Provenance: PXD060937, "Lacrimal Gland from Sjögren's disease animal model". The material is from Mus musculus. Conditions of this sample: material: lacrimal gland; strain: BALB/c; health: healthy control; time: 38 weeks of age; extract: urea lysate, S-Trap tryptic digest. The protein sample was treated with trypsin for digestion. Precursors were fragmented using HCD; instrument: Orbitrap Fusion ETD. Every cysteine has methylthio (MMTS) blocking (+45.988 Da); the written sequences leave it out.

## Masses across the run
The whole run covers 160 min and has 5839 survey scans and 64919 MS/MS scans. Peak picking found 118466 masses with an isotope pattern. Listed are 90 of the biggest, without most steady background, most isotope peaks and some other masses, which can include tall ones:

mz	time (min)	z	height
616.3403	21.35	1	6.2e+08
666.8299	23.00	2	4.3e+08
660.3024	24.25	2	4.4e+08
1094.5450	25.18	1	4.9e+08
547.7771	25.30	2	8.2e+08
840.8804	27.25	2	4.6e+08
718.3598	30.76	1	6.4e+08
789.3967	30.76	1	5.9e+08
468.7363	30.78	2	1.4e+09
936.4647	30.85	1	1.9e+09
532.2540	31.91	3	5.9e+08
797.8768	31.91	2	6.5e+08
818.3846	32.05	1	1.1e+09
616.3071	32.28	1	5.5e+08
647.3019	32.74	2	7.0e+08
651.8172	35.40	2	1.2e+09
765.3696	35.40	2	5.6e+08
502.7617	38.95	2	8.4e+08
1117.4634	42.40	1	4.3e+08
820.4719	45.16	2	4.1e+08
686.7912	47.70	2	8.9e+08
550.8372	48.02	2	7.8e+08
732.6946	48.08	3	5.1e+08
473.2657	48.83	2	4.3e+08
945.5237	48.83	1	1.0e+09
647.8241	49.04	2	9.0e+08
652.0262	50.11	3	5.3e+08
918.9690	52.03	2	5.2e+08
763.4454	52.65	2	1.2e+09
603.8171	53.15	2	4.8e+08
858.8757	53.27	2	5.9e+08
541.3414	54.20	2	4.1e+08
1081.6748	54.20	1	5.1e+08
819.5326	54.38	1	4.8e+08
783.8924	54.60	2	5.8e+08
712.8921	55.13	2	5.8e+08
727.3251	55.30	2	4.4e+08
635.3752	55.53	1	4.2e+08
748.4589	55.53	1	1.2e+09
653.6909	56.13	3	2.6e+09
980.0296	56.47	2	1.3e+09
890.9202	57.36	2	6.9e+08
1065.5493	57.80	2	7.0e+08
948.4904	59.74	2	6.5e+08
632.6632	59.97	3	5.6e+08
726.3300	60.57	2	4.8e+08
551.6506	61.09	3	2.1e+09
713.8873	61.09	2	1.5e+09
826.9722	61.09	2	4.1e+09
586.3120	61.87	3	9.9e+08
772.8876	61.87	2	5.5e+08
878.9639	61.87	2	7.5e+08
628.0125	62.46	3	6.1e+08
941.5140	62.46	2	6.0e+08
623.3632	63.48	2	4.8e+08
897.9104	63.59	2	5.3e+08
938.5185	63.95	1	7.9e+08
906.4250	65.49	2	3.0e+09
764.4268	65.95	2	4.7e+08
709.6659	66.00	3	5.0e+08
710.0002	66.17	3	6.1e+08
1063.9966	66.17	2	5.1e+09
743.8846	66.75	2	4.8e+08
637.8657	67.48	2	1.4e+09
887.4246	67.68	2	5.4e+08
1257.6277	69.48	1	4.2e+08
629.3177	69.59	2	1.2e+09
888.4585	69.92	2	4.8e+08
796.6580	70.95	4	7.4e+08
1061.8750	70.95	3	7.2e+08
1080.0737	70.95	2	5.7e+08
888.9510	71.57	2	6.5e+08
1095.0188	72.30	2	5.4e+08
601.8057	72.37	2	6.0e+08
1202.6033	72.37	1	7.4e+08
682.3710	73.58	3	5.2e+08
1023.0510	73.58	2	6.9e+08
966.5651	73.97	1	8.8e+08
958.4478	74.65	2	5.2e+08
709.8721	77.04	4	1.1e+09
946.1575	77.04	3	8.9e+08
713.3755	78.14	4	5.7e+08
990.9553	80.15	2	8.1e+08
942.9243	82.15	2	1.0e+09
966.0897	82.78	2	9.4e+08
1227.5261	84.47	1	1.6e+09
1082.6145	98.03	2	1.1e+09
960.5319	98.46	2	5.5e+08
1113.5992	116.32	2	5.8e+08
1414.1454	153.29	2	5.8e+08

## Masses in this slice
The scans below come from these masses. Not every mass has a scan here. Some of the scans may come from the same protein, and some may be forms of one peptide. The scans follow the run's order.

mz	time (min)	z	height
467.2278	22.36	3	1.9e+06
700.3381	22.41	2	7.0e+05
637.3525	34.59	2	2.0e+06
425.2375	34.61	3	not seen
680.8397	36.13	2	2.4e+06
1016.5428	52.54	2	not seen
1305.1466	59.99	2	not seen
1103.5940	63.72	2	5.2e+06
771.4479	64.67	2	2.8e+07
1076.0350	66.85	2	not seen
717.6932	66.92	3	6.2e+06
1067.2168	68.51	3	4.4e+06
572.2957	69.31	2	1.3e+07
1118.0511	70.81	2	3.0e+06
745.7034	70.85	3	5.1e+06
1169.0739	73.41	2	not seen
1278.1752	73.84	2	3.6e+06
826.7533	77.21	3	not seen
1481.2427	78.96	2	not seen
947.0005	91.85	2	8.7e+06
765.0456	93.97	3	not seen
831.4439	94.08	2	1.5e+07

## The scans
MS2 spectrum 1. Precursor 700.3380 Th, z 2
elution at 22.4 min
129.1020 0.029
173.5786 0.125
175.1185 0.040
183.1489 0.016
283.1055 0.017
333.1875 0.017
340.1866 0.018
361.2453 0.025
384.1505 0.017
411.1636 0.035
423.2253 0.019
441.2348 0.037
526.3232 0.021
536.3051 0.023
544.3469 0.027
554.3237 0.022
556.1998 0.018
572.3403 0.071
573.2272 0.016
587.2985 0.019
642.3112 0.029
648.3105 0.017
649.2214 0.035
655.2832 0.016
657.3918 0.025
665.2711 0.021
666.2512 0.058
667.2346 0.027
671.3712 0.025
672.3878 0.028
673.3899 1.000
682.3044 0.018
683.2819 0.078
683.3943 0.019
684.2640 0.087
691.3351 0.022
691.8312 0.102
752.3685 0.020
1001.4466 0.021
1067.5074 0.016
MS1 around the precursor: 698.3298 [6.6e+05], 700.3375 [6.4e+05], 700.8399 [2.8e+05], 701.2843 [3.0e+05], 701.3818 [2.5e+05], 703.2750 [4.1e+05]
Shortlist:
- RLEHSEWESAR - 0.90
Fragment annotation:
129.1020 0.029 (n/a)
173.5786 0.125 (n/a)
175.1185 0.040 (y1)
183.1489 0.016 (n/a)
283.1055 0.017 (n/a)
333.1875 0.017 (y3)
340.1866 0.018 (n/a)
361.2453 0.025 (n/a)
384.1505 0.017 (n/a)
411.1636 0.035 (n/a)
423.2253 0.019 (n/a)
441.2348 0.037 (n/a)
526.3232 0.021 (n/a)
536.3051 0.023 (n/a)
544.3469 0.027 (n/a)
554.3237 0.022 (n/a)
556.1998 0.018 (n/a)
572.3403 0.071 (n/a)
573.2272 0.016 (n/a)
587.2985 0.019 (n/a)
642.3112 0.029 (n/a)
648.3105 0.017 (y5)
649.2214 0.035 (n/a)
655.2832 0.016 (n/a)
657.3918 0.025 (n/a)
665.2711 0.021 (n/a)
666.2512 0.058 (n/a)
667.2346 0.027 (n/a)
671.3712 0.025 (n/a)
672.3878 0.028 (n/a)
673.3899 1.000 (n/a)
682.3044 0.018 (n/a)
683.2819 0.078 (n/a)
683.3943 0.019 (n/a)
684.2640 0.087 (n/a)
691.3351 0.022 (parent-H2O^2)
691.8312 0.102 (parent-NH3^2)
752.3685 0.020 (b6)
1001.4466 0.021 (y8)
1067.5074 0.016 (b8)

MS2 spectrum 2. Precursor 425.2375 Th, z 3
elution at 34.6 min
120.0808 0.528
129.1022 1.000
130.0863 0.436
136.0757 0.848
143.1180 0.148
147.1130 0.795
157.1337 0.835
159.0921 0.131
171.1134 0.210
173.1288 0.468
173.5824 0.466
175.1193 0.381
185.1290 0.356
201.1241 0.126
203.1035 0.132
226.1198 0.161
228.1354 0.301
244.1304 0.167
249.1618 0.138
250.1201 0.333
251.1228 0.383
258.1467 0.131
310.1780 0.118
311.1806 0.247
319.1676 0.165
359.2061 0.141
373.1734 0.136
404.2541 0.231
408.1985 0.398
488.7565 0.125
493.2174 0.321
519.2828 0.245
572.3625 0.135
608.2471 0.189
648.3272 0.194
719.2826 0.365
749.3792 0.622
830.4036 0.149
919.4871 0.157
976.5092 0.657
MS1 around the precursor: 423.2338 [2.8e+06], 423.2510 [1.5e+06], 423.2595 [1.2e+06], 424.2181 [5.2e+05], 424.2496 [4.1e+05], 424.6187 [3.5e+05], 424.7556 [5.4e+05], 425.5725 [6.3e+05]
Shortlist:
- LALGGLTEDKEK - 0.99
Fragment annotation:
120.0808 0.528 (n/a)
129.1022 1.000 (y1-H2O)
130.0863 0.436 (y1-NH3)
136.0757 0.848 (n/a)
143.1180 0.148 (n/a)
147.1130 0.795 (y1)
157.1337 0.835 (a2)
159.0921 0.131 (n/a)
171.1134 0.210 (n/a)
173.1288 0.468 (n/a)
173.5824 0.466 (n/a)
175.1193 0.381 (n/a)
185.1290 0.356 (b2)
201.1241 0.126 (n/a)
203.1035 0.132 (n/a)
226.1198 0.161 (n/a)
228.1354 0.301 (int. LGG)
244.1304 0.167 (n/a)
249.1618 0.138 (n/a)
250.1201 0.333 (n/a)
251.1228 0.383 (n/a)
258.1467 0.131 (y2-H2O)
310.1780 0.118 (n/a)
311.1806 0.247 (n/a)
319.1676 0.165 (n/a)
359.2061 0.141 (n/a)
373.1734 0.136 (int. EDK)
404.2541 0.231 (y3)
408.1985 0.398 (n/a)
488.7565 0.125 (y9^2)
493.2174 0.321 (n/a)
519.2828 0.245 (y4)
572.3625 0.135 (n/a)
608.2471 0.189 (n/a)
648.3272 0.194 (y5)
719.2826 0.365 (n/a)
749.3792 0.622 (y6)
830.4036 0.149 (n/a)
919.4871 0.157 (y8)
976.5092 0.657 (y9)

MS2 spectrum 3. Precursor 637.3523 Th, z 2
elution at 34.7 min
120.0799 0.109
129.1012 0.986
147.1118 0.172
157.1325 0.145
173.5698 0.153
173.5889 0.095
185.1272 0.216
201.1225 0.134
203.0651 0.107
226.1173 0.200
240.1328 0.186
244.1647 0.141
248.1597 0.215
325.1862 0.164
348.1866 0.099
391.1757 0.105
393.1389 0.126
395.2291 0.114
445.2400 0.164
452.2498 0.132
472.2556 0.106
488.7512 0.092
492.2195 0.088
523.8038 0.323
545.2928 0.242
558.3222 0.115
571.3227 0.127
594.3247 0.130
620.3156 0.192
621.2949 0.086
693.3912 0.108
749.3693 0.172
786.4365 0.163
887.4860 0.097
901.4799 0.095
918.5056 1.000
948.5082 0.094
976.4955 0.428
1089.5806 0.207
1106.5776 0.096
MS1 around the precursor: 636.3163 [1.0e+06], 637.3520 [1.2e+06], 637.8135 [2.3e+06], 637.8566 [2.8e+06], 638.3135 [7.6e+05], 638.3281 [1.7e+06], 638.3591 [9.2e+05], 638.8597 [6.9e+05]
The same neutral mass as scan 2, in a different charge state and at about the same time. The peaks in common include that scan's b2, y1, y6, y9 and y9^2.
Shortlist:
- LALGGLTEDKEK - 0.90
Fragment annotation:
120.0799 0.109 (n/a)
129.1012 0.986 (y1-H2O)
147.1118 0.172 (y1)
157.1325 0.145 (a2)
173.5698 0.153 (n/a)
173.5889 0.095 (n/a)
185.1272 0.216 (b2)
201.1225 0.134 (n/a)
203.0651 0.107 (n/a)
226.1173 0.200 (n/a)
240.1328 0.186 (n/a)
244.1647 0.141 (n/a)
248.1597 0.215 (n/a)
325.1862 0.164 (n/a)
348.1866 0.099 (n/a)
391.1757 0.105 (n/a)
393.1389 0.126 (n/a)
395.2291 0.114 (n/a)
445.2400 0.164 (n/a)
452.2498 0.132 (n/a)
472.2556 0.106 (n/a)
488.7512 0.092 (y9^2)
492.2195 0.088 (n/a)
523.8038 0.323 (n/a)
545.2928 0.242 (y10^2)
558.3222 0.115 (n/a)
571.3227 0.127 (n/a)
594.3247 0.130 (n/a)
620.3156 0.192 (n/a)
621.2949 0.086 (n/a)
693.3912 0.108 (n/a)
749.3693 0.172 (y6)
786.4365 0.163 (n/a)
887.4860 0.097 (n/a)
901.4799 0.095 (n/a)
918.5056 1.000 (n/a)
948.5082 0.094 (n/a)
976.4955 0.428 (y9)
1089.5806 0.207 (y10)
1106.5776 0.096 (n/a)

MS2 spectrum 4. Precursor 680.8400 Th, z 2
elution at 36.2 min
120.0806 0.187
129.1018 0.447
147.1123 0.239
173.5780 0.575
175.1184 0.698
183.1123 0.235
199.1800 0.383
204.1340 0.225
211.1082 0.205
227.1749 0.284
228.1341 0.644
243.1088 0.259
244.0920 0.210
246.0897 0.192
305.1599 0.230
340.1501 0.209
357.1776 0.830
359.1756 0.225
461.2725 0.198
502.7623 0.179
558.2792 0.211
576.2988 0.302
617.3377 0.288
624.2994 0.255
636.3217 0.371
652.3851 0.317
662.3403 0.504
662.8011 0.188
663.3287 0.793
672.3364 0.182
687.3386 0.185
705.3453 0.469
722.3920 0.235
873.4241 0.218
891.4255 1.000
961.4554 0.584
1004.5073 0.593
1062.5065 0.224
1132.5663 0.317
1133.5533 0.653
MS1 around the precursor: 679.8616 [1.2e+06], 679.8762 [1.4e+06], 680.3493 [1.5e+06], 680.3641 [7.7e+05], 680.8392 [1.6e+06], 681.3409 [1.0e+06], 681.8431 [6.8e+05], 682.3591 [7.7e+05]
Shortlist:
- LNELWEDKEGK - 0.99
Fragment annotation:
120.0806 0.187 (n/a)
129.1018 0.447 (y1-H2O)
147.1123 0.239 (y1)
173.5780 0.575 (n/a)
175.1184 0.698 (n/a)
183.1123 0.235 (n/a)
199.1800 0.383 (n/a)
204.1340 0.225 (y2)
211.1082 0.205 (b2-NH3)
227.1749 0.284 (n/a)
228.1341 0.644 (b2)
243.1088 0.259 (n/a)
244.0920 0.210 (int. NE)
246.0897 0.192 (n/a)
305.1599 0.230 (n/a)
340.1501 0.209 (b3-NH3)
357.1776 0.830 (b3)
359.1756 0.225 (n/a)
461.2725 0.198 (y4)
502.7623 0.179 (y8^2)
558.2792 0.211 (y5-H2O)
576.2988 0.302 (y5)
617.3377 0.288 (n/a)
624.2994 0.255 (y10^2)
636.3217 0.371 (n/a)
652.3851 0.317 (n/a)
662.3403 0.504 (n/a)
662.8011 0.188 (n/a)
663.3287 0.793 (n/a)
672.3364 0.182 (parent-NH3^2)
687.3386 0.185 (y6-H2O)
705.3453 0.469 (y6)
722.3920 0.235 (n/a)
873.4241 0.218 (y7-H2O)
891.4255 1.000 (y7)
961.4554 0.584 (n/a)
1004.5073 0.593 (y8)
1062.5065 0.224 (n/a)
1132.5663 0.317 (n/a)
1133.5533 0.653 (y9)

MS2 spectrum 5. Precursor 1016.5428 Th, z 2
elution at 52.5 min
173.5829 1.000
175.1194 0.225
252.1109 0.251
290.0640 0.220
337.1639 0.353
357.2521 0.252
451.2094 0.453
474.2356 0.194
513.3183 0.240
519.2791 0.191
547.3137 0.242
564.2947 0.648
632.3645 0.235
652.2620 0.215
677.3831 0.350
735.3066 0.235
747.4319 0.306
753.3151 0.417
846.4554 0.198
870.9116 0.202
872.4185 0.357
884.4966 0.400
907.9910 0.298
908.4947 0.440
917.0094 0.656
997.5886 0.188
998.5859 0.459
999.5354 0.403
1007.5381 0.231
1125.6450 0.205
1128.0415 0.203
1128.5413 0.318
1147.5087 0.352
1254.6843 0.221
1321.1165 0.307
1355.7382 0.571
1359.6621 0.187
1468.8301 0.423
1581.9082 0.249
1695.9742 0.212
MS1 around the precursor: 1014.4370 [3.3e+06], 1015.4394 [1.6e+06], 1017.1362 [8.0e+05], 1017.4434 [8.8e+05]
Shortlist:
- AQHNLLTEQIHSLSIEAK - 0.99
Fragment annotation:
173.5829 1.000 (n/a)
175.1194 0.225 (n/a)
252.1109 0.251 (int. HN)
290.0640 0.220 (n/a)
337.1639 0.353 (b3)
357.2521 0.252 (n/a)
451.2094 0.453 (b4)
474.2356 0.194 (n/a)
513.3183 0.240 (n/a)
519.2791 0.191 (n/a)
547.3137 0.242 (y5)
564.2947 0.648 (b5)
632.3645 0.235 (n/a)
652.2620 0.215 (n/a)
677.3831 0.350 (b6)
735.3066 0.235 (n/a)
747.4319 0.306 (y7)
753.3151 0.417 (n/a)
846.4554 0.198 (n/a)
870.9116 0.202 (n/a)
872.4185 0.357 (n/a)
884.4966 0.400 (y8)
907.9910 0.298 (b16^2)
908.4947 0.440 (y16-NH3^2)
917.0094 0.656 (y16^2)
997.5886 0.188 (y9)
998.5859 0.459 (n/a)
999.5354 0.403 (n/a)
1007.5381 0.231 (parent-H2O^2)
1125.6450 0.205 (y10)
1128.0415 0.203 (n/a)
1128.5413 0.318 (n/a)
1147.5087 0.352 (n/a)
1254.6843 0.221 (y11)
1321.1165 0.307 (n/a)
1355.7382 0.571 (y12)
1359.6621 0.187 (n/a)
1468.8301 0.423 (y13)
1581.9082 0.249 (y14)
1695.9742 0.212 (y15)

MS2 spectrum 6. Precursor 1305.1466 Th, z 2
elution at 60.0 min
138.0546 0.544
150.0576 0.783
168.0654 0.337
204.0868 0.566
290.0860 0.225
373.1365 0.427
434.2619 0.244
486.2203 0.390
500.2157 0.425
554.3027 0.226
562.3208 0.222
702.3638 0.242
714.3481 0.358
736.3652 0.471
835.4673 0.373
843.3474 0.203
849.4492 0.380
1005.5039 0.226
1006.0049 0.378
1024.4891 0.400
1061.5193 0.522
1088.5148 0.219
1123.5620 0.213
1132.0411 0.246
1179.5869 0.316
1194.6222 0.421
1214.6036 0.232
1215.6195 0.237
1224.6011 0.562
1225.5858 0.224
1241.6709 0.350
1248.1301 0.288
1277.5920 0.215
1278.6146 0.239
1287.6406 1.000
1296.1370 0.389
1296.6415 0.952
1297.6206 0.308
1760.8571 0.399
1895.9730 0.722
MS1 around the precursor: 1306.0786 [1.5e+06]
Shortlist:
- DEQLLHLSSELESSHN(deam)QVQSISK - 0.75
- DEQLLHLSSELESSHNQ(deam)VQSISK - 0.10
- DEQLLHLSSELESSHNQVQSISK as its M+1 isotope - 0.05
Fragment annotation (best match):
138.0546 0.544 (n/a)
150.0576 0.783 (n/a)
168.0654 0.337 (n/a)
204.0868 0.566 (n/a)
290.0860 0.225 (n/a)
373.1365 0.427 (b3)
434.2619 0.244 (y4)
486.2203 0.390 (b4)
500.2157 0.425 (n/a)
554.3027 0.226 (n/a)
562.3208 0.222 (y5)
702.3638 0.242 (n/a)
714.3481 0.358 (n/a)
736.3652 0.471 (b6)
835.4673 0.373 (n/a)
843.3474 0.203 (n/a)
849.4492 0.380 (b7)
1005.5039 0.226 (b9-H2O)
1006.0049 0.378 (n/a)
1024.4891 0.400 (b18^2)
1061.5193 0.522 (n/a)
1088.5148 0.219 (b19^2)
1123.5620 0.213 (n/a)
1132.0411 0.246 (b20^2)
1179.5869 0.316 (n/a)
1194.6222 0.421 (n/a)
1214.6036 0.232 (n/a)
1215.6195 0.237 (n/a)
1224.6011 0.562 (n/a)
1225.5858 0.224 (n/a)
1241.6709 0.350 (n/a)
1248.1301 0.288 (n/a)
1277.5920 0.215 (n/a)
1278.6146 0.239 (n/a)
1287.6406 1.000 (n/a)
1296.1370 0.389 (parent-H2O^2)
1296.6415 0.952 (parent-NH3^2)
1297.6206 0.308 (n/a)
1760.8571 0.399 (n/a)
1895.9730 0.722 (n/a)

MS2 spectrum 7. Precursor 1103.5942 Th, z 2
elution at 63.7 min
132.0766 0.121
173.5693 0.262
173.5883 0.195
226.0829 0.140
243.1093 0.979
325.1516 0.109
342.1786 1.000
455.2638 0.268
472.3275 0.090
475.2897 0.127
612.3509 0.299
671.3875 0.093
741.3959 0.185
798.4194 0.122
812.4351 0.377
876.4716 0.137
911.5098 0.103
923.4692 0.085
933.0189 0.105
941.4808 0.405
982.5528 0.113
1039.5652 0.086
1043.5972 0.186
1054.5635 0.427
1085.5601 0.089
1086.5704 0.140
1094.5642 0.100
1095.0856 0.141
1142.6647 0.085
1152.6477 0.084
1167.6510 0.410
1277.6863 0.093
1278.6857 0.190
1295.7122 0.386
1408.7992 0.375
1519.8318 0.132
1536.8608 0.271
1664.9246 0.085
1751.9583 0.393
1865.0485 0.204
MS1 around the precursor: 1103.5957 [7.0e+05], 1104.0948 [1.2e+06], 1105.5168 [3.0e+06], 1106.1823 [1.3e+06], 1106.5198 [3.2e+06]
Shortlist:
- NQVLSQQLQLLEAEHNTLK - 0.99
Fragment annotation:
132.0766 0.121 (n/a)
173.5693 0.262 (n/a)
173.5883 0.195 (n/a)
226.0829 0.140 (b2-NH3)
243.1093 0.979 (b2)
325.1516 0.109 (b3-NH3)
342.1786 1.000 (b3)
455.2638 0.268 (b4)
472.3275 0.090 (n/a)
475.2897 0.127 (y4)
612.3509 0.299 (y5)
671.3875 0.093 (n/a)
741.3959 0.185 (y6)
798.4194 0.122 (b7)
812.4351 0.377 (y7)
876.4716 0.137 (y15^2)
911.5098 0.103 (b8)
923.4692 0.085 (b16^2)
933.0189 0.105 (y16^2)
941.4808 0.405 (y8)
982.5528 0.113 (y17^2)
1039.5652 0.086 (b9)
1043.5972 0.186 (n/a)
1054.5635 0.427 (y9)
1085.5601 0.089 (n/a)
1086.5704 0.140 (n/a)
1094.5642 0.100 (n/a)
1095.0856 0.141 (parent-NH3^2)
1142.6647 0.085 (n/a)
1152.6477 0.084 (b10)
1167.6510 0.410 (y10)
1277.6863 0.093 (y11-H2O)
1278.6857 0.190 (y11-NH3)
1295.7122 0.386 (y11)
1408.7992 0.375 (y12)
1519.8318 0.132 (y13-NH3)
1536.8608 0.271 (y13)
1664.9246 0.085 (y14)
1751.9583 0.393 (y15)
1865.0485 0.204 (y16)

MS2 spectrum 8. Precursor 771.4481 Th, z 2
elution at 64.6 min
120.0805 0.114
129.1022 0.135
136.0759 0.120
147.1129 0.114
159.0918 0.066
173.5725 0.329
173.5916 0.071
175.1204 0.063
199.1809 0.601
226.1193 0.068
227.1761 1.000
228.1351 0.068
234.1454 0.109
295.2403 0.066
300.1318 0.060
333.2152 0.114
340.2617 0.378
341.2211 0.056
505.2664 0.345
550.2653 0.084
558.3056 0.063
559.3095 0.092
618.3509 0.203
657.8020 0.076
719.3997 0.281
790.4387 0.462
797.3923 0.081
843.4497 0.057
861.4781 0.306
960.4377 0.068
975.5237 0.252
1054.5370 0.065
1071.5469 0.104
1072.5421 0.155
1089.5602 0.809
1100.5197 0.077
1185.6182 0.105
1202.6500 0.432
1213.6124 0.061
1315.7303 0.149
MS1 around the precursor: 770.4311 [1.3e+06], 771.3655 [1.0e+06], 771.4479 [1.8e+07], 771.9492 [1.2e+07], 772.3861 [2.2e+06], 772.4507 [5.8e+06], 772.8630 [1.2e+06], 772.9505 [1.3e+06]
Shortlist:
- LLLINNAATLGDVSK - 0.99
Fragment annotation:
120.0805 0.114 (n/a)
129.1022 0.135 (y1-H2O)
136.0759 0.120 (n/a)
147.1129 0.114 (y1)
159.0918 0.066 (n/a)
173.5725 0.329 (n/a)
173.5916 0.071 (n/a)
175.1204 0.063 (n/a)
199.1809 0.601 (a2)
226.1193 0.068 (n/a)
227.1761 1.000 (b2)
228.1351 0.068 (int. IN)
234.1454 0.109 (y2)
295.2403 0.066 (n/a)
300.1318 0.060 (int. NNA)
333.2152 0.114 (y3)
340.2617 0.378 (b3)
341.2211 0.056 (int. LIN)
505.2664 0.345 (y5)
550.2653 0.084 (n/a)
558.3056 0.063 (n/a)
559.3095 0.092 (n/a)
618.3509 0.203 (y6)
657.8020 0.076 (n/a)
719.3997 0.281 (y7)
790.4387 0.462 (y8)
797.3923 0.081 (n/a)
843.4497 0.057 (n/a)
861.4781 0.306 (y9)
960.4377 0.068 (n/a)
975.5237 0.252 (y10)
1054.5370 0.065 (n/a)
1071.5469 0.104 (y11-H2O)
1072.5421 0.155 (y11-NH3)
1089.5602 0.809 (y11)
1100.5197 0.077 (n/a)
1185.6182 0.105 (y12-NH3)
1202.6500 0.432 (y12)
1213.6124 0.061 (n/a)
1315.7303 0.149 (y13)

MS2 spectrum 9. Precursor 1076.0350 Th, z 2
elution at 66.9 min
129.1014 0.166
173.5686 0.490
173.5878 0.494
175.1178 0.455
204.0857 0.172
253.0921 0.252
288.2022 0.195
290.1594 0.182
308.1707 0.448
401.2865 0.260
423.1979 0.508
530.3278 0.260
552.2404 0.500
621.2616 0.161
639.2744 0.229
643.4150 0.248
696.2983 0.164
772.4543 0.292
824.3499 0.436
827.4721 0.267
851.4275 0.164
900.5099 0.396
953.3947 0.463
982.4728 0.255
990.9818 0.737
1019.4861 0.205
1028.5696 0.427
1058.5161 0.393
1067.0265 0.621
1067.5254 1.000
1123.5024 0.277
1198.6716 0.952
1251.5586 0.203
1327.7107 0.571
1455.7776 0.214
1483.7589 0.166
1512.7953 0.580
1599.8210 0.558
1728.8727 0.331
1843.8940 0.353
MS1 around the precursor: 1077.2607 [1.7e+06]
Shortlist:
- LGHDESGQEGLQQELELLR - 0.99
Fragment annotation:
129.1014 0.166 (n/a)
173.5686 0.490 (n/a)
173.5878 0.494 (n/a)
175.1178 0.455 (y1)
204.0857 0.172 (n/a)
253.0921 0.252 (int. HD)
288.2022 0.195 (y2)
290.1594 0.182 (b3-H2O)
308.1707 0.448 (b3)
401.2865 0.260 (y3)
423.1979 0.508 (b4)
530.3278 0.260 (y4)
552.2404 0.500 (b5)
621.2616 0.161 (b6-H2O)
639.2744 0.229 (b6)
643.4150 0.248 (y5)
696.2983 0.164 (b7)
772.4543 0.292 (y6)
824.3499 0.436 (b8)
827.4721 0.267 (n/a)
851.4275 0.164 (n/a)
900.5099 0.396 (y7)
953.3947 0.463 (b9)
982.4728 0.255 (y17-NH3^2)
990.9818 0.737 (y17^2)
1019.4861 0.205 (y18^2)
1028.5696 0.427 (y8)
1058.5161 0.393 (n/a)
1067.0265 0.621 (parent-H2O^2)
1067.5254 1.000 (parent-NH3^2)
1123.5024 0.277 (b11)
1198.6716 0.952 (y10)
1251.5586 0.203 (b12)
1327.7107 0.571 (y11)
1455.7776 0.214 (y12)
1483.7589 0.166 (n/a)
1512.7953 0.580 (y13)
1599.8210 0.558 (y14)
1728.8727 0.331 (y15)
1843.8940 0.353 (y16)

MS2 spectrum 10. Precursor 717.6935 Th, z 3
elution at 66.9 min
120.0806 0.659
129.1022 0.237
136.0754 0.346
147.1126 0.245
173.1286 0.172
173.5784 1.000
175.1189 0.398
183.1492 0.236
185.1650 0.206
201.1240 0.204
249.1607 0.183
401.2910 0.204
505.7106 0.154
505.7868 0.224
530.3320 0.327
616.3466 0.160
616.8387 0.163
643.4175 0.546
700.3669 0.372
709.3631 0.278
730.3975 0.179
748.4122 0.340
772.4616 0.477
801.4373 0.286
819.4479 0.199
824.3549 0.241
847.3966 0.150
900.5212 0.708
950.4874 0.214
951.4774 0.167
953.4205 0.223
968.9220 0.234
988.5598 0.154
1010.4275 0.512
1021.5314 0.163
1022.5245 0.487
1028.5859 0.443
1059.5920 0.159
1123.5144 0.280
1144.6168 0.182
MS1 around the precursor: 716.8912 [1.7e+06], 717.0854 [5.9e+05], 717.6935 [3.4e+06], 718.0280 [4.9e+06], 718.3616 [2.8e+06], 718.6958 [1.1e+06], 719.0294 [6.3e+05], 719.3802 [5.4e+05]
Same neutral mass as scan 9, at another charge and at about the same time. Recurring here: that scan's b11, y1, y3, y4, y5, y6, y7 and y8.
Shortlist:
- LGHDESGQEGLQQELELLR - 0.99
Fragment annotation:
120.0806 0.659 (n/a)
129.1022 0.237 (n/a)
136.0754 0.346 (n/a)
147.1126 0.245 (n/a)
173.1286 0.172 (n/a)
173.5784 1.000 (n/a)
175.1189 0.398 (y1)
183.1492 0.236 (n/a)
185.1650 0.206 (n/a)
201.1240 0.204 (n/a)
249.1607 0.183 (n/a)
401.2910 0.204 (y3)
505.7106 0.154 (b10^2)
505.7868 0.224 (y8-H2O^2)
530.3320 0.327 (y4)
616.3466 0.160 (n/a)
616.8387 0.163 (n/a)
643.4175 0.546 (y5)
700.3669 0.372 (n/a)
709.3631 0.278 (n/a)
730.3975 0.179 (n/a)
748.4122 0.340 (n/a)
772.4616 0.477 (y6)
801.4373 0.286 (n/a)
819.4479 0.199 (n/a)
824.3549 0.241 (b8)
847.3966 0.150 (n/a)
900.5212 0.708 (y7)
950.4874 0.214 (n/a)
951.4774 0.167 (n/a)
953.4205 0.223 (b9)
968.9220 0.234 (n/a)
988.5598 0.154 (n/a)
1010.4275 0.512 (b10)
1021.5314 0.163 (n/a)
1022.5245 0.487 (n/a)
1028.5859 0.443 (y8)
1059.5920 0.159 (n/a)
1123.5144 0.280 (b11)
1144.6168 0.182 (n/a)

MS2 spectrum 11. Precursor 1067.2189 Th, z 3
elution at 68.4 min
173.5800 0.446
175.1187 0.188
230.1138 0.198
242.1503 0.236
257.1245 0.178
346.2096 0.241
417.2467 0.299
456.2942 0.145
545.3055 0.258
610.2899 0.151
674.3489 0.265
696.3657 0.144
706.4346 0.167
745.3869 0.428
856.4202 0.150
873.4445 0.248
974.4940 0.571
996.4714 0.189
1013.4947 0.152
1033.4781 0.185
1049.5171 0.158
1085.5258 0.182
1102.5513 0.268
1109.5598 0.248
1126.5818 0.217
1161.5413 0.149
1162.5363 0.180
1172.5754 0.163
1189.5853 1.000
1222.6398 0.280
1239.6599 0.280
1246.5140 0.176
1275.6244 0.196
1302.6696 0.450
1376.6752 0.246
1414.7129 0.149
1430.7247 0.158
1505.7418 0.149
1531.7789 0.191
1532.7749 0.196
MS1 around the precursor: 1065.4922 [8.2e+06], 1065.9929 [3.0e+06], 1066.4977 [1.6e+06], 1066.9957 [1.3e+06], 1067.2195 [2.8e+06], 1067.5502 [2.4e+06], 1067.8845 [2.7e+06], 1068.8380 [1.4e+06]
Shortlist:
- QQLQEKEELISTLQTQLSQTQAEQAAQK - 0.99
Fragment annotation:
173.5800 0.446 (n/a)
175.1187 0.188 (n/a)
230.1138 0.198 (int. QT)
242.1503 0.236 (int. QL)
257.1245 0.178 (b2)
346.2096 0.241 (y3)
417.2467 0.299 (y4)
456.2942 0.145 (n/a)
545.3055 0.258 (y5)
610.2899 0.151 (b5-NH3)
674.3489 0.265 (y6)
696.3657 0.144 (n/a)
706.4346 0.167 (n/a)
745.3869 0.428 (y7)
856.4202 0.150 (y8-NH3)
873.4445 0.248 (y8)
974.4940 0.571 (y9)
996.4714 0.189 (b8-NH3)
1013.4947 0.152 (b8)
1033.4781 0.185 (n/a)
1049.5171 0.158 (n/a)
1085.5258 0.182 (y10-NH3)
1102.5513 0.268 (y10)
1109.5598 0.248 (b9-NH3)
1126.5818 0.217 (b9)
1161.5413 0.149 (n/a)
1162.5363 0.180 (n/a)
1172.5754 0.163 (n/a)
1189.5853 1.000 (y11)
1222.6398 0.280 (b10-NH3)
1239.6599 0.280 (b10)
1246.5140 0.176 (n/a)
1275.6244 0.196 (n/a)
1302.6696 0.450 (y12)
1376.6752 0.246 (n/a)
1414.7129 0.149 (n/a)
1430.7247 0.158 (y13)
1505.7418 0.149 (n/a)
1531.7789 0.191 (y14)
1532.7749 0.196 (y14 M+1)

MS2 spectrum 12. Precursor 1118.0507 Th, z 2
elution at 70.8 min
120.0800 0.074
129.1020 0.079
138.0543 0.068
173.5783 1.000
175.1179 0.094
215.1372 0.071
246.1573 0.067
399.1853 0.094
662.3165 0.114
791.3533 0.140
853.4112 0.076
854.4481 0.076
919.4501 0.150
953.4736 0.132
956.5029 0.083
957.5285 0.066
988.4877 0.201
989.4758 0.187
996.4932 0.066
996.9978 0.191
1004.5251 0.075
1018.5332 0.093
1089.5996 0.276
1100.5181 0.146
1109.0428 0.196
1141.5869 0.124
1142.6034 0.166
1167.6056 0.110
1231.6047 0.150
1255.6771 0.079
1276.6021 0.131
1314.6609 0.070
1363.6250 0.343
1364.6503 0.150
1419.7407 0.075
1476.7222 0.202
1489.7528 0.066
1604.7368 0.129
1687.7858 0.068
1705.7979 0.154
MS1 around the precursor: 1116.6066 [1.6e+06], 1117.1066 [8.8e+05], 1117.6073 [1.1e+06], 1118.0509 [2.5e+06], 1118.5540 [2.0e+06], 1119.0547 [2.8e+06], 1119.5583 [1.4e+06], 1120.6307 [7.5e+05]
Shortlist:
- EISSLTQLSEEVKESAEEAR - 0.99
Fragment annotation:
120.0800 0.074 (n/a)
129.1020 0.079 (n/a)
138.0543 0.068 (n/a)
173.5783 1.000 (n/a)
175.1179 0.094 (y1)
215.1372 0.071 (a2)
246.1573 0.067 (y2)
399.1853 0.094 (b4-H2O)
662.3165 0.114 (y6)
791.3533 0.140 (y7)
853.4112 0.076 (y15^2)
854.4481 0.076 (b8-H2O)
919.4501 0.150 (y8)
953.4736 0.132 (y17^2)
956.5029 0.083 (n/a)
957.5285 0.066 (n/a)
988.4877 0.201 (y18-NH3^2)
989.4758 0.187 (n/a)
996.4932 0.066 (n/a)
996.9978 0.191 (y18^2)
1004.5251 0.075 (n/a)
1018.5332 0.093 (y9)
1089.5996 0.276 (n/a)
1100.5181 0.146 (n/a)
1109.0428 0.196 (parent-H2O^2)
1141.5869 0.124 (n/a)
1142.6034 0.166 (n/a)
1167.6056 0.110 (n/a)
1231.6047 0.150 (n/a)
1255.6771 0.079 (n/a)
1276.6021 0.131 (y11)
1314.6609 0.070 (n/a)
1363.6250 0.343 (y12)
1364.6503 0.150 (n/a)
1419.7407 0.075 (n/a)
1476.7222 0.202 (y13)
1489.7528 0.066 (n/a)
1604.7368 0.129 (n/a)
1687.7858 0.068 (y15-H2O)
1705.7979 0.154 (y15)

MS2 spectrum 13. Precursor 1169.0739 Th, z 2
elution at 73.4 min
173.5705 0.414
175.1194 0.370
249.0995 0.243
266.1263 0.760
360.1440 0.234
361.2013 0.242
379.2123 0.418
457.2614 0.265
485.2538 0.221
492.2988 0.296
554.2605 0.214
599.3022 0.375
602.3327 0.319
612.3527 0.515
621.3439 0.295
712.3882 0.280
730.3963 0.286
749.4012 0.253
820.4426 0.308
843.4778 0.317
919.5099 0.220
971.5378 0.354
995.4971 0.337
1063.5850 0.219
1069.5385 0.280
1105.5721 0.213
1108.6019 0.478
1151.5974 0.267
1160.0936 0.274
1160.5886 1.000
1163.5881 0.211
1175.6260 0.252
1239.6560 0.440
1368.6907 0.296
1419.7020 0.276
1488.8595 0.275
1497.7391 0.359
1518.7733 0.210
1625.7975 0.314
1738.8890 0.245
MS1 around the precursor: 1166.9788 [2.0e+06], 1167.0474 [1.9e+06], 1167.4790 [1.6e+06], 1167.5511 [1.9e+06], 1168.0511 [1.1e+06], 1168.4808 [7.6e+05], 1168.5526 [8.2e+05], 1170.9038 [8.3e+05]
Shortlist:
- LSFHNLQEEMHQLQGQLER - 0.99
Fragment annotation:
173.5705 0.414 (n/a)
175.1194 0.370 (y1)
249.0995 0.243 (n/a)
266.1263 0.760 (n/a)
360.1440 0.234 (n/a)
361.2013 0.242 (n/a)
379.2123 0.418 (int. HQL)
457.2614 0.265 (a4)
485.2538 0.221 (b4)
492.2988 0.296 (n/a)
554.2605 0.214 (n/a)
599.3022 0.375 (b5)
602.3327 0.319 (y5)
612.3527 0.515 (n/a)
621.3439 0.295 (n/a)
712.3882 0.280 (b6)
730.3963 0.286 (y6)
749.4012 0.253 (n/a)
820.4426 0.308 (n/a)
843.4778 0.317 (y7)
919.5099 0.220 (n/a)
971.5378 0.354 (y8)
995.4971 0.337 (y16^2)
1063.5850 0.219 (n/a)
1069.5385 0.280 (n/a)
1105.5721 0.213 (n/a)
1108.6019 0.478 (y9)
1151.5974 0.267 (n/a)
1160.0936 0.274 (parent-H2O^2)
1160.5886 1.000 (parent-NH3^2)
1163.5881 0.211 (n/a)
1175.6260 0.252 (n/a)
1239.6560 0.440 (y10)
1368.6907 0.296 (y11)
1419.7020 0.276 (n/a)
1488.8595 0.275 (n/a)
1497.7391 0.359 (y12)
1518.7733 0.210 (n/a)
1625.7975 0.314 (y13)
1738.8890 0.245 (y14)

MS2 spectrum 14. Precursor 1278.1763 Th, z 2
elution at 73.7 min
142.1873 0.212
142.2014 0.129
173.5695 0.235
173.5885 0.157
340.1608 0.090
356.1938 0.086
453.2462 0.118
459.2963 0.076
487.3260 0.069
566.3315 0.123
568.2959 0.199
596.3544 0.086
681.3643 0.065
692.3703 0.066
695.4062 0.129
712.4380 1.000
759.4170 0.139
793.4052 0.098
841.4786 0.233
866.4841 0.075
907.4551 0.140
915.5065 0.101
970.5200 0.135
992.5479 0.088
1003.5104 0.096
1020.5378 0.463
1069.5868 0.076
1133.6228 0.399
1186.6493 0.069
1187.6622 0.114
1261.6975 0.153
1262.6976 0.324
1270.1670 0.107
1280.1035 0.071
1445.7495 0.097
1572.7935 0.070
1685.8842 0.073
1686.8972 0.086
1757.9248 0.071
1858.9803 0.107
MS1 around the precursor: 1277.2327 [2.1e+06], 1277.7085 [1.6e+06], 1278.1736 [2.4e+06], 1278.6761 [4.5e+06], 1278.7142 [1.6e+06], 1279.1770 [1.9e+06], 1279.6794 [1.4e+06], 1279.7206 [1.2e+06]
Shortlist:
- NLQTQLTALQEEGTLGVYHAQLK - 0.90
Fragment annotation:
142.1873 0.212 (n/a)
142.2014 0.129 (n/a)
173.5695 0.235 (n/a)
173.5885 0.157 (n/a)
340.1608 0.090 (n/a)
356.1938 0.086 (b3)
453.2462 0.118 (n/a)
459.2963 0.076 (y4)
487.3260 0.069 (n/a)
566.3315 0.123 (n/a)
568.2959 0.199 (n/a)
596.3544 0.086 (y5)
681.3643 0.065 (b6-NH3)
692.3703 0.066 (n/a)
695.4062 0.129 (n/a)
712.4380 1.000 (n/a)
759.4170 0.139 (y6)
793.4052 0.098 (n/a)
841.4786 0.233 (n/a)
866.4841 0.075 (n/a)
907.4551 0.140 (n/a)
915.5065 0.101 (y8)
970.5200 0.135 (n/a)
992.5479 0.088 (n/a)
1003.5104 0.096 (n/a)
1020.5378 0.463 (n/a)
1069.5868 0.076 (n/a)
1133.6228 0.399 (n/a)
1186.6493 0.069 (y11)
1187.6622 0.114 (n/a)
1261.6975 0.153 (n/a)
1262.6976 0.324 (n/a)
1270.1670 0.107 (n/a)
1280.1035 0.071 (n/a)
1445.7495 0.097 (n/a)
1572.7935 0.070 (y14)
1685.8842 0.073 (y15)
1686.8972 0.086 (y15 M+1)
1757.9248 0.071 (n/a)
1858.9803 0.107 (n/a)

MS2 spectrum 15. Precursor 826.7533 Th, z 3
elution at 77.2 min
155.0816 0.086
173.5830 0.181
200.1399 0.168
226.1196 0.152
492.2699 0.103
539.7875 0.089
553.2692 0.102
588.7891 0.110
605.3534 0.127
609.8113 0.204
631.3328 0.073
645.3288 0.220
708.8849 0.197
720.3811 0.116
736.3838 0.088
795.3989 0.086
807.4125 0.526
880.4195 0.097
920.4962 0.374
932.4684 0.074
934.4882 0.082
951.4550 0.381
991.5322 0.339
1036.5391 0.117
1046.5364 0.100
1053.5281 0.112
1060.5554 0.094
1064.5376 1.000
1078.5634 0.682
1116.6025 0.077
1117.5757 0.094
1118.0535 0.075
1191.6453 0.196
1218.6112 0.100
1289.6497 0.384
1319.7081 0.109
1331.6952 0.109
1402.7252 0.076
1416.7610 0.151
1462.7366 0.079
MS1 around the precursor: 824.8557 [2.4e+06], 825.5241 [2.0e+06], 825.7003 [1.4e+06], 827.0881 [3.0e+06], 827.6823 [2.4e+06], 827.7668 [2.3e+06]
Shortlist:
- NLQQQYLQMSQEMTELRPLK - 0.60
Fragment annotation:
155.0816 0.086 (n/a)
173.5830 0.181 (n/a)
200.1399 0.168 (a2)
226.1196 0.152 (n/a)
492.2699 0.103 (n/a)
539.7875 0.089 (n/a)
553.2692 0.102 (n/a)
588.7891 0.110 (n/a)
605.3534 0.127 (n/a)
609.8113 0.204 (n/a)
631.3328 0.073 (n/a)
645.3288 0.220 (n/a)
708.8849 0.197 (n/a)
720.3811 0.116 (n/a)
736.3838 0.088 (n/a)
795.3989 0.086 (n/a)
807.4125 0.526 (n/a)
880.4195 0.097 (n/a)
920.4962 0.374 (n/a)
932.4684 0.074 (n/a)
934.4882 0.082 (n/a)
951.4550 0.381 (n/a)
991.5322 0.339 (n/a)
1036.5391 0.117 (n/a)
1046.5364 0.100 (n/a)
1053.5281 0.112 (y17-NH3^2)
1060.5554 0.094 (n/a)
1064.5376 1.000 (n/a)
1078.5634 0.682 (n/a)
1116.6025 0.077 (y9)
1117.5757 0.094 (n/a)
1118.0535 0.075 (n/a)
1191.6453 0.196 (n/a)
1218.6112 0.100 (n/a)
1289.6497 0.384 (n/a)
1319.7081 0.109 (n/a)
1331.6952 0.109 (y11)
1402.7252 0.076 (n/a)
1416.7610 0.151 (n/a)
1462.7366 0.079 (y12)

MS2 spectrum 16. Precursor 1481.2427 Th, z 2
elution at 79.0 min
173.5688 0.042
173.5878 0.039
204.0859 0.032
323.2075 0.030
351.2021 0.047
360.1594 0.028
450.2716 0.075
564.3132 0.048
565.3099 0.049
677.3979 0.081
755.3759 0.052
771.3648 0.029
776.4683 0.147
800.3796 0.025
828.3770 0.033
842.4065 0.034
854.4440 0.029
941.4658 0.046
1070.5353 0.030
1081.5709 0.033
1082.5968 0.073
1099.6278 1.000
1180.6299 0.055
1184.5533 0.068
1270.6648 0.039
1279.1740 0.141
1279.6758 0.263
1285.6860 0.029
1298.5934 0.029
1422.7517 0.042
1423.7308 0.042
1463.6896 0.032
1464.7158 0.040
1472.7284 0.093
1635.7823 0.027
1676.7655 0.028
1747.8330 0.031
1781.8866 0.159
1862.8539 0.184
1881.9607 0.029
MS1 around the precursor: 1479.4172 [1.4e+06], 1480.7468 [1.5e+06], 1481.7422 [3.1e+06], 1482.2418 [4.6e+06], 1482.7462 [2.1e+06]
Shortlist:
- DLMLMSHLQDNIQHADPPVQILYNR - 0.90
Fragment annotation:
173.5688 0.042 (n/a)
173.5878 0.039 (n/a)
204.0859 0.032 (n/a)
323.2075 0.030 (n/a)
351.2021 0.047 (n/a)
360.1594 0.028 (b3)
450.2716 0.075 (n/a)
564.3132 0.048 (n/a)
565.3099 0.049 (y4)
677.3979 0.081 (n/a)
755.3759 0.052 (n/a)
771.3648 0.029 (n/a)
776.4683 0.147 (n/a)
800.3796 0.025 (a7)
828.3770 0.033 (b7)
842.4065 0.034 (n/a)
854.4440 0.029 (n/a)
941.4658 0.046 (b8)
1070.5353 0.030 (n/a)
1081.5709 0.033 (n/a)
1082.5968 0.073 (y9-NH3)
1099.6278 1.000 (y9)
1180.6299 0.055 (n/a)
1184.5533 0.068 (b10)
1270.6648 0.039 (n/a)
1279.1740 0.141 (n/a)
1279.6758 0.263 (n/a)
1285.6860 0.029 (y11)
1298.5934 0.029 (b11)
1422.7517 0.042 (y12)
1423.7308 0.042 (y24^2)
1463.6896 0.032 (n/a)
1464.7158 0.040 (n/a)
1472.7284 0.093 (parent-NH3^2)
1635.7823 0.027 (n/a)
1676.7655 0.028 (n/a)
1747.8330 0.031 (b15)
1781.8866 0.159 (n/a)
1862.8539 0.184 (b16)
1881.9607 0.029 (n/a)

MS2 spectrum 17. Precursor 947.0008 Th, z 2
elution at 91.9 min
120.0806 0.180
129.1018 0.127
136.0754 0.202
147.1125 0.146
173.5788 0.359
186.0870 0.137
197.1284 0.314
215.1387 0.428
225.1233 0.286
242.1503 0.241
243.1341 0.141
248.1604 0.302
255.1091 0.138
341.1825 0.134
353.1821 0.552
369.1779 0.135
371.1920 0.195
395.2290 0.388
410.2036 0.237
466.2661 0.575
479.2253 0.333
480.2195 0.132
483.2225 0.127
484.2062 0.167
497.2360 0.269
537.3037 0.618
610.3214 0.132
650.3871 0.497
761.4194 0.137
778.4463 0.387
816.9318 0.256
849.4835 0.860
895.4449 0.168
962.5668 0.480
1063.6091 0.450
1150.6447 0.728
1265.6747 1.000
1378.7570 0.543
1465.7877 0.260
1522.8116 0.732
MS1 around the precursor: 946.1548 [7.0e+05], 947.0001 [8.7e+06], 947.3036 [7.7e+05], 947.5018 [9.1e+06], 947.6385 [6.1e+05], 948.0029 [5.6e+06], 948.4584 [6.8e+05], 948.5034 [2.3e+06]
Shortlist:
- ELQGSLDSTLAQLAAFTK - 0.99
Fragment annotation:
120.0806 0.180 (imm. F)
129.1018 0.127 (y1-H2O)
136.0754 0.202 (n/a)
147.1125 0.146 (y1)
173.5788 0.359 (n/a)
186.0870 0.137 (int. QG)
197.1284 0.314 (n/a)
215.1387 0.428 (a2)
225.1233 0.286 (b2-H2O)
242.1503 0.241 (int. LQ)
243.1341 0.141 (b2)
248.1604 0.302 (y2)
255.1091 0.138 (n/a)
341.1825 0.134 (n/a)
353.1821 0.552 (b3-H2O)
369.1779 0.135 (n/a)
371.1920 0.195 (b3)
395.2290 0.388 (y3)
410.2036 0.237 (b4-H2O)
466.2661 0.575 (y4)
479.2253 0.333 (n/a)
480.2195 0.132 (n/a)
483.2225 0.127 (n/a)
484.2062 0.167 (n/a)
497.2360 0.269 (b5-H2O)
537.3037 0.618 (y5)
610.3214 0.132 (b6-H2O)
650.3871 0.497 (y6)
761.4194 0.137 (y7-NH3)
778.4463 0.387 (y7)
816.9318 0.256 (y16-H2O^2)
849.4835 0.860 (y8)
895.4449 0.168 (n/a)
962.5668 0.480 (y9)
1063.6091 0.450 (y10)
1150.6447 0.728 (y11)
1265.6747 1.000 (y12)
1378.7570 0.543 (y13)
1465.7877 0.260 (y14)
1522.8116 0.732 (y15)

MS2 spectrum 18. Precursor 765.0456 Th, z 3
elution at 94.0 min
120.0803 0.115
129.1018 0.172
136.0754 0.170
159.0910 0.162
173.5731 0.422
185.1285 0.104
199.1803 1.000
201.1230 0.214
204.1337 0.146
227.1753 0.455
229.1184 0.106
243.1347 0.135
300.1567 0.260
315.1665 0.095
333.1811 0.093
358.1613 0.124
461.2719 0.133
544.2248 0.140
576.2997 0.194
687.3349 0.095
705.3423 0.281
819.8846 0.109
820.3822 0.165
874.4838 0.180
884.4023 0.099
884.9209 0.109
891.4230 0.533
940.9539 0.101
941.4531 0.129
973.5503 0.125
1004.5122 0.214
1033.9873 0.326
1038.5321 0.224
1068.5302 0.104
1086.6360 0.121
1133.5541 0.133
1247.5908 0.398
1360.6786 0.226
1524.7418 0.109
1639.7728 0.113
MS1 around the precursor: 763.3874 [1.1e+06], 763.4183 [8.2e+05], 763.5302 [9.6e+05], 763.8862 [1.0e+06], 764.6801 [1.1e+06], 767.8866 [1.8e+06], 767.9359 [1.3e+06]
Compared with scan 4, the neutral mass is about 932.45 Da heavier. The peaks in common include scan 4's y2, y4, y5, y6, y7, y8 and y9.
Shortlist:
- ILADLEDYLNELWEDKEGK - 0.99
Fragment annotation:
120.0803 0.115 (n/a)
129.1018 0.172 (y1-H2O)
136.0754 0.170 (imm. Y)
159.0910 0.162 (imm. W)
173.5731 0.422 (n/a)
185.1285 0.104 (int. LA)
199.1803 1.000 (a2)
201.1230 0.214 (int. DL-CO)
204.1337 0.146 (y2)
227.1753 0.455 (b2)
229.1184 0.106 (int. DL)
243.1347 0.135 (int. LE)
300.1567 0.260 (int. LAD)
315.1665 0.095 (y3-H2O)
333.1811 0.093 (y3)
358.1613 0.124 (int. DLE)
461.2719 0.133 (y4)
544.2248 0.140 (n/a)
576.2997 0.194 (y5)
687.3349 0.095 (y6-H2O)
705.3423 0.281 (y6)
819.8846 0.109 (y13^2)
820.3822 0.165 (y13^2 M+1)
874.4838 0.180 (n/a)
884.4023 0.099 (y14^2)
884.9209 0.109 (n/a)
891.4230 0.533 (y7)
940.9539 0.101 (y15^2)
941.4531 0.129 (y15^2 M+1)
973.5503 0.125 (n/a)
1004.5122 0.214 (y8)
1033.9873 0.326 (y17^2)
1038.5321 0.224 (n/a)
1068.5302 0.104 (n/a)
1086.6360 0.121 (n/a)
1133.5541 0.133 (y9)
1247.5908 0.398 (y10)
1360.6786 0.226 (y11)
1524.7418 0.109 (n/a)
1639.7728 0.113 (n/a)

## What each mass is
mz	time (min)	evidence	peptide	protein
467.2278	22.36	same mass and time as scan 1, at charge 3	RLEHSEWESAR	Golgb1
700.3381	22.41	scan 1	RLEHSEWESAR	Golgb1
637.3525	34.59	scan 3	LALGGLTEDKEK	Golgb1
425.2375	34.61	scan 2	LALGGLTEDKEK	Golgb1
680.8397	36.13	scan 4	LNELWEDKEGK	Eif3c
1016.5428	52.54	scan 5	AQHNLLTEQIHSLSIEAK	Golgb1
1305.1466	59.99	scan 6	DEQLLHLSSELESSHN(deam)QVQSISK (uncertain)	Golgb1
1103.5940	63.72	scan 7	NQVLSQQLQLLEAEHNTLK	Golgb1
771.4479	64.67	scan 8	LLLINNAATLGDVSK	Spr
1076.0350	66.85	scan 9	LGHDESGQEGLQQELELLR	Golgb1
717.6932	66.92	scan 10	LGHDESGQEGLQQELELLR	Golgb1
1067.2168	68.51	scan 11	QQLQEKEELISTLQTQLSQTQAEQAAQK	Golgb1
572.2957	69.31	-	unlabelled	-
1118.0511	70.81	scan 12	EISSLTQLSEEVKESAEEAR	Golgb1
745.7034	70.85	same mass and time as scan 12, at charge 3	EISSLTQLSEEVKESAEEAR	Golgb1
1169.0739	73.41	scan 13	LSFHNLQEEMHQLQGQLER	Golgb1
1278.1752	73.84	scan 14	NLQTQLTALQEEGTLGVYHAQLK	Golgb1
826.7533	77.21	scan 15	NLQQQYLQMSQEMTELRPLK (uncertain)	Golgb1, if the peptide is right
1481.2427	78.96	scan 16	DLMLMSHLQDNIQHADPPVQILYNR	Eif3c
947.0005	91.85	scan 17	ELQGSLDSTLAQLAAFTK	Golgb1
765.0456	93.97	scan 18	ILADLEDYLNELWEDKEGK	Eif3c
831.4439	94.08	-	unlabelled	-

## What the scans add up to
- Scans 1, 2, 3, 5, 6, 7, 9, 10, 11, 12, 13, 14 and 17: 11 peptides of Golgin B1 (Golgb1, E9QAH1). These scans cover residues 193-220, 256-274, 300-318, 677-696, 749-766, 920-938, 1522-1533, 2122-2139, 2553-2575, 2752-2774 and 3118-3128 of its 3197 residues. Scan 15 may belong here too.
- Scans 4, 16 and 18: 3 peptides of Eukaryotic translation initiation factor 3 subunit C (Eif3c, Q8R1B4). These scans cover residues 109-127 and 585-609 of its 911 residues.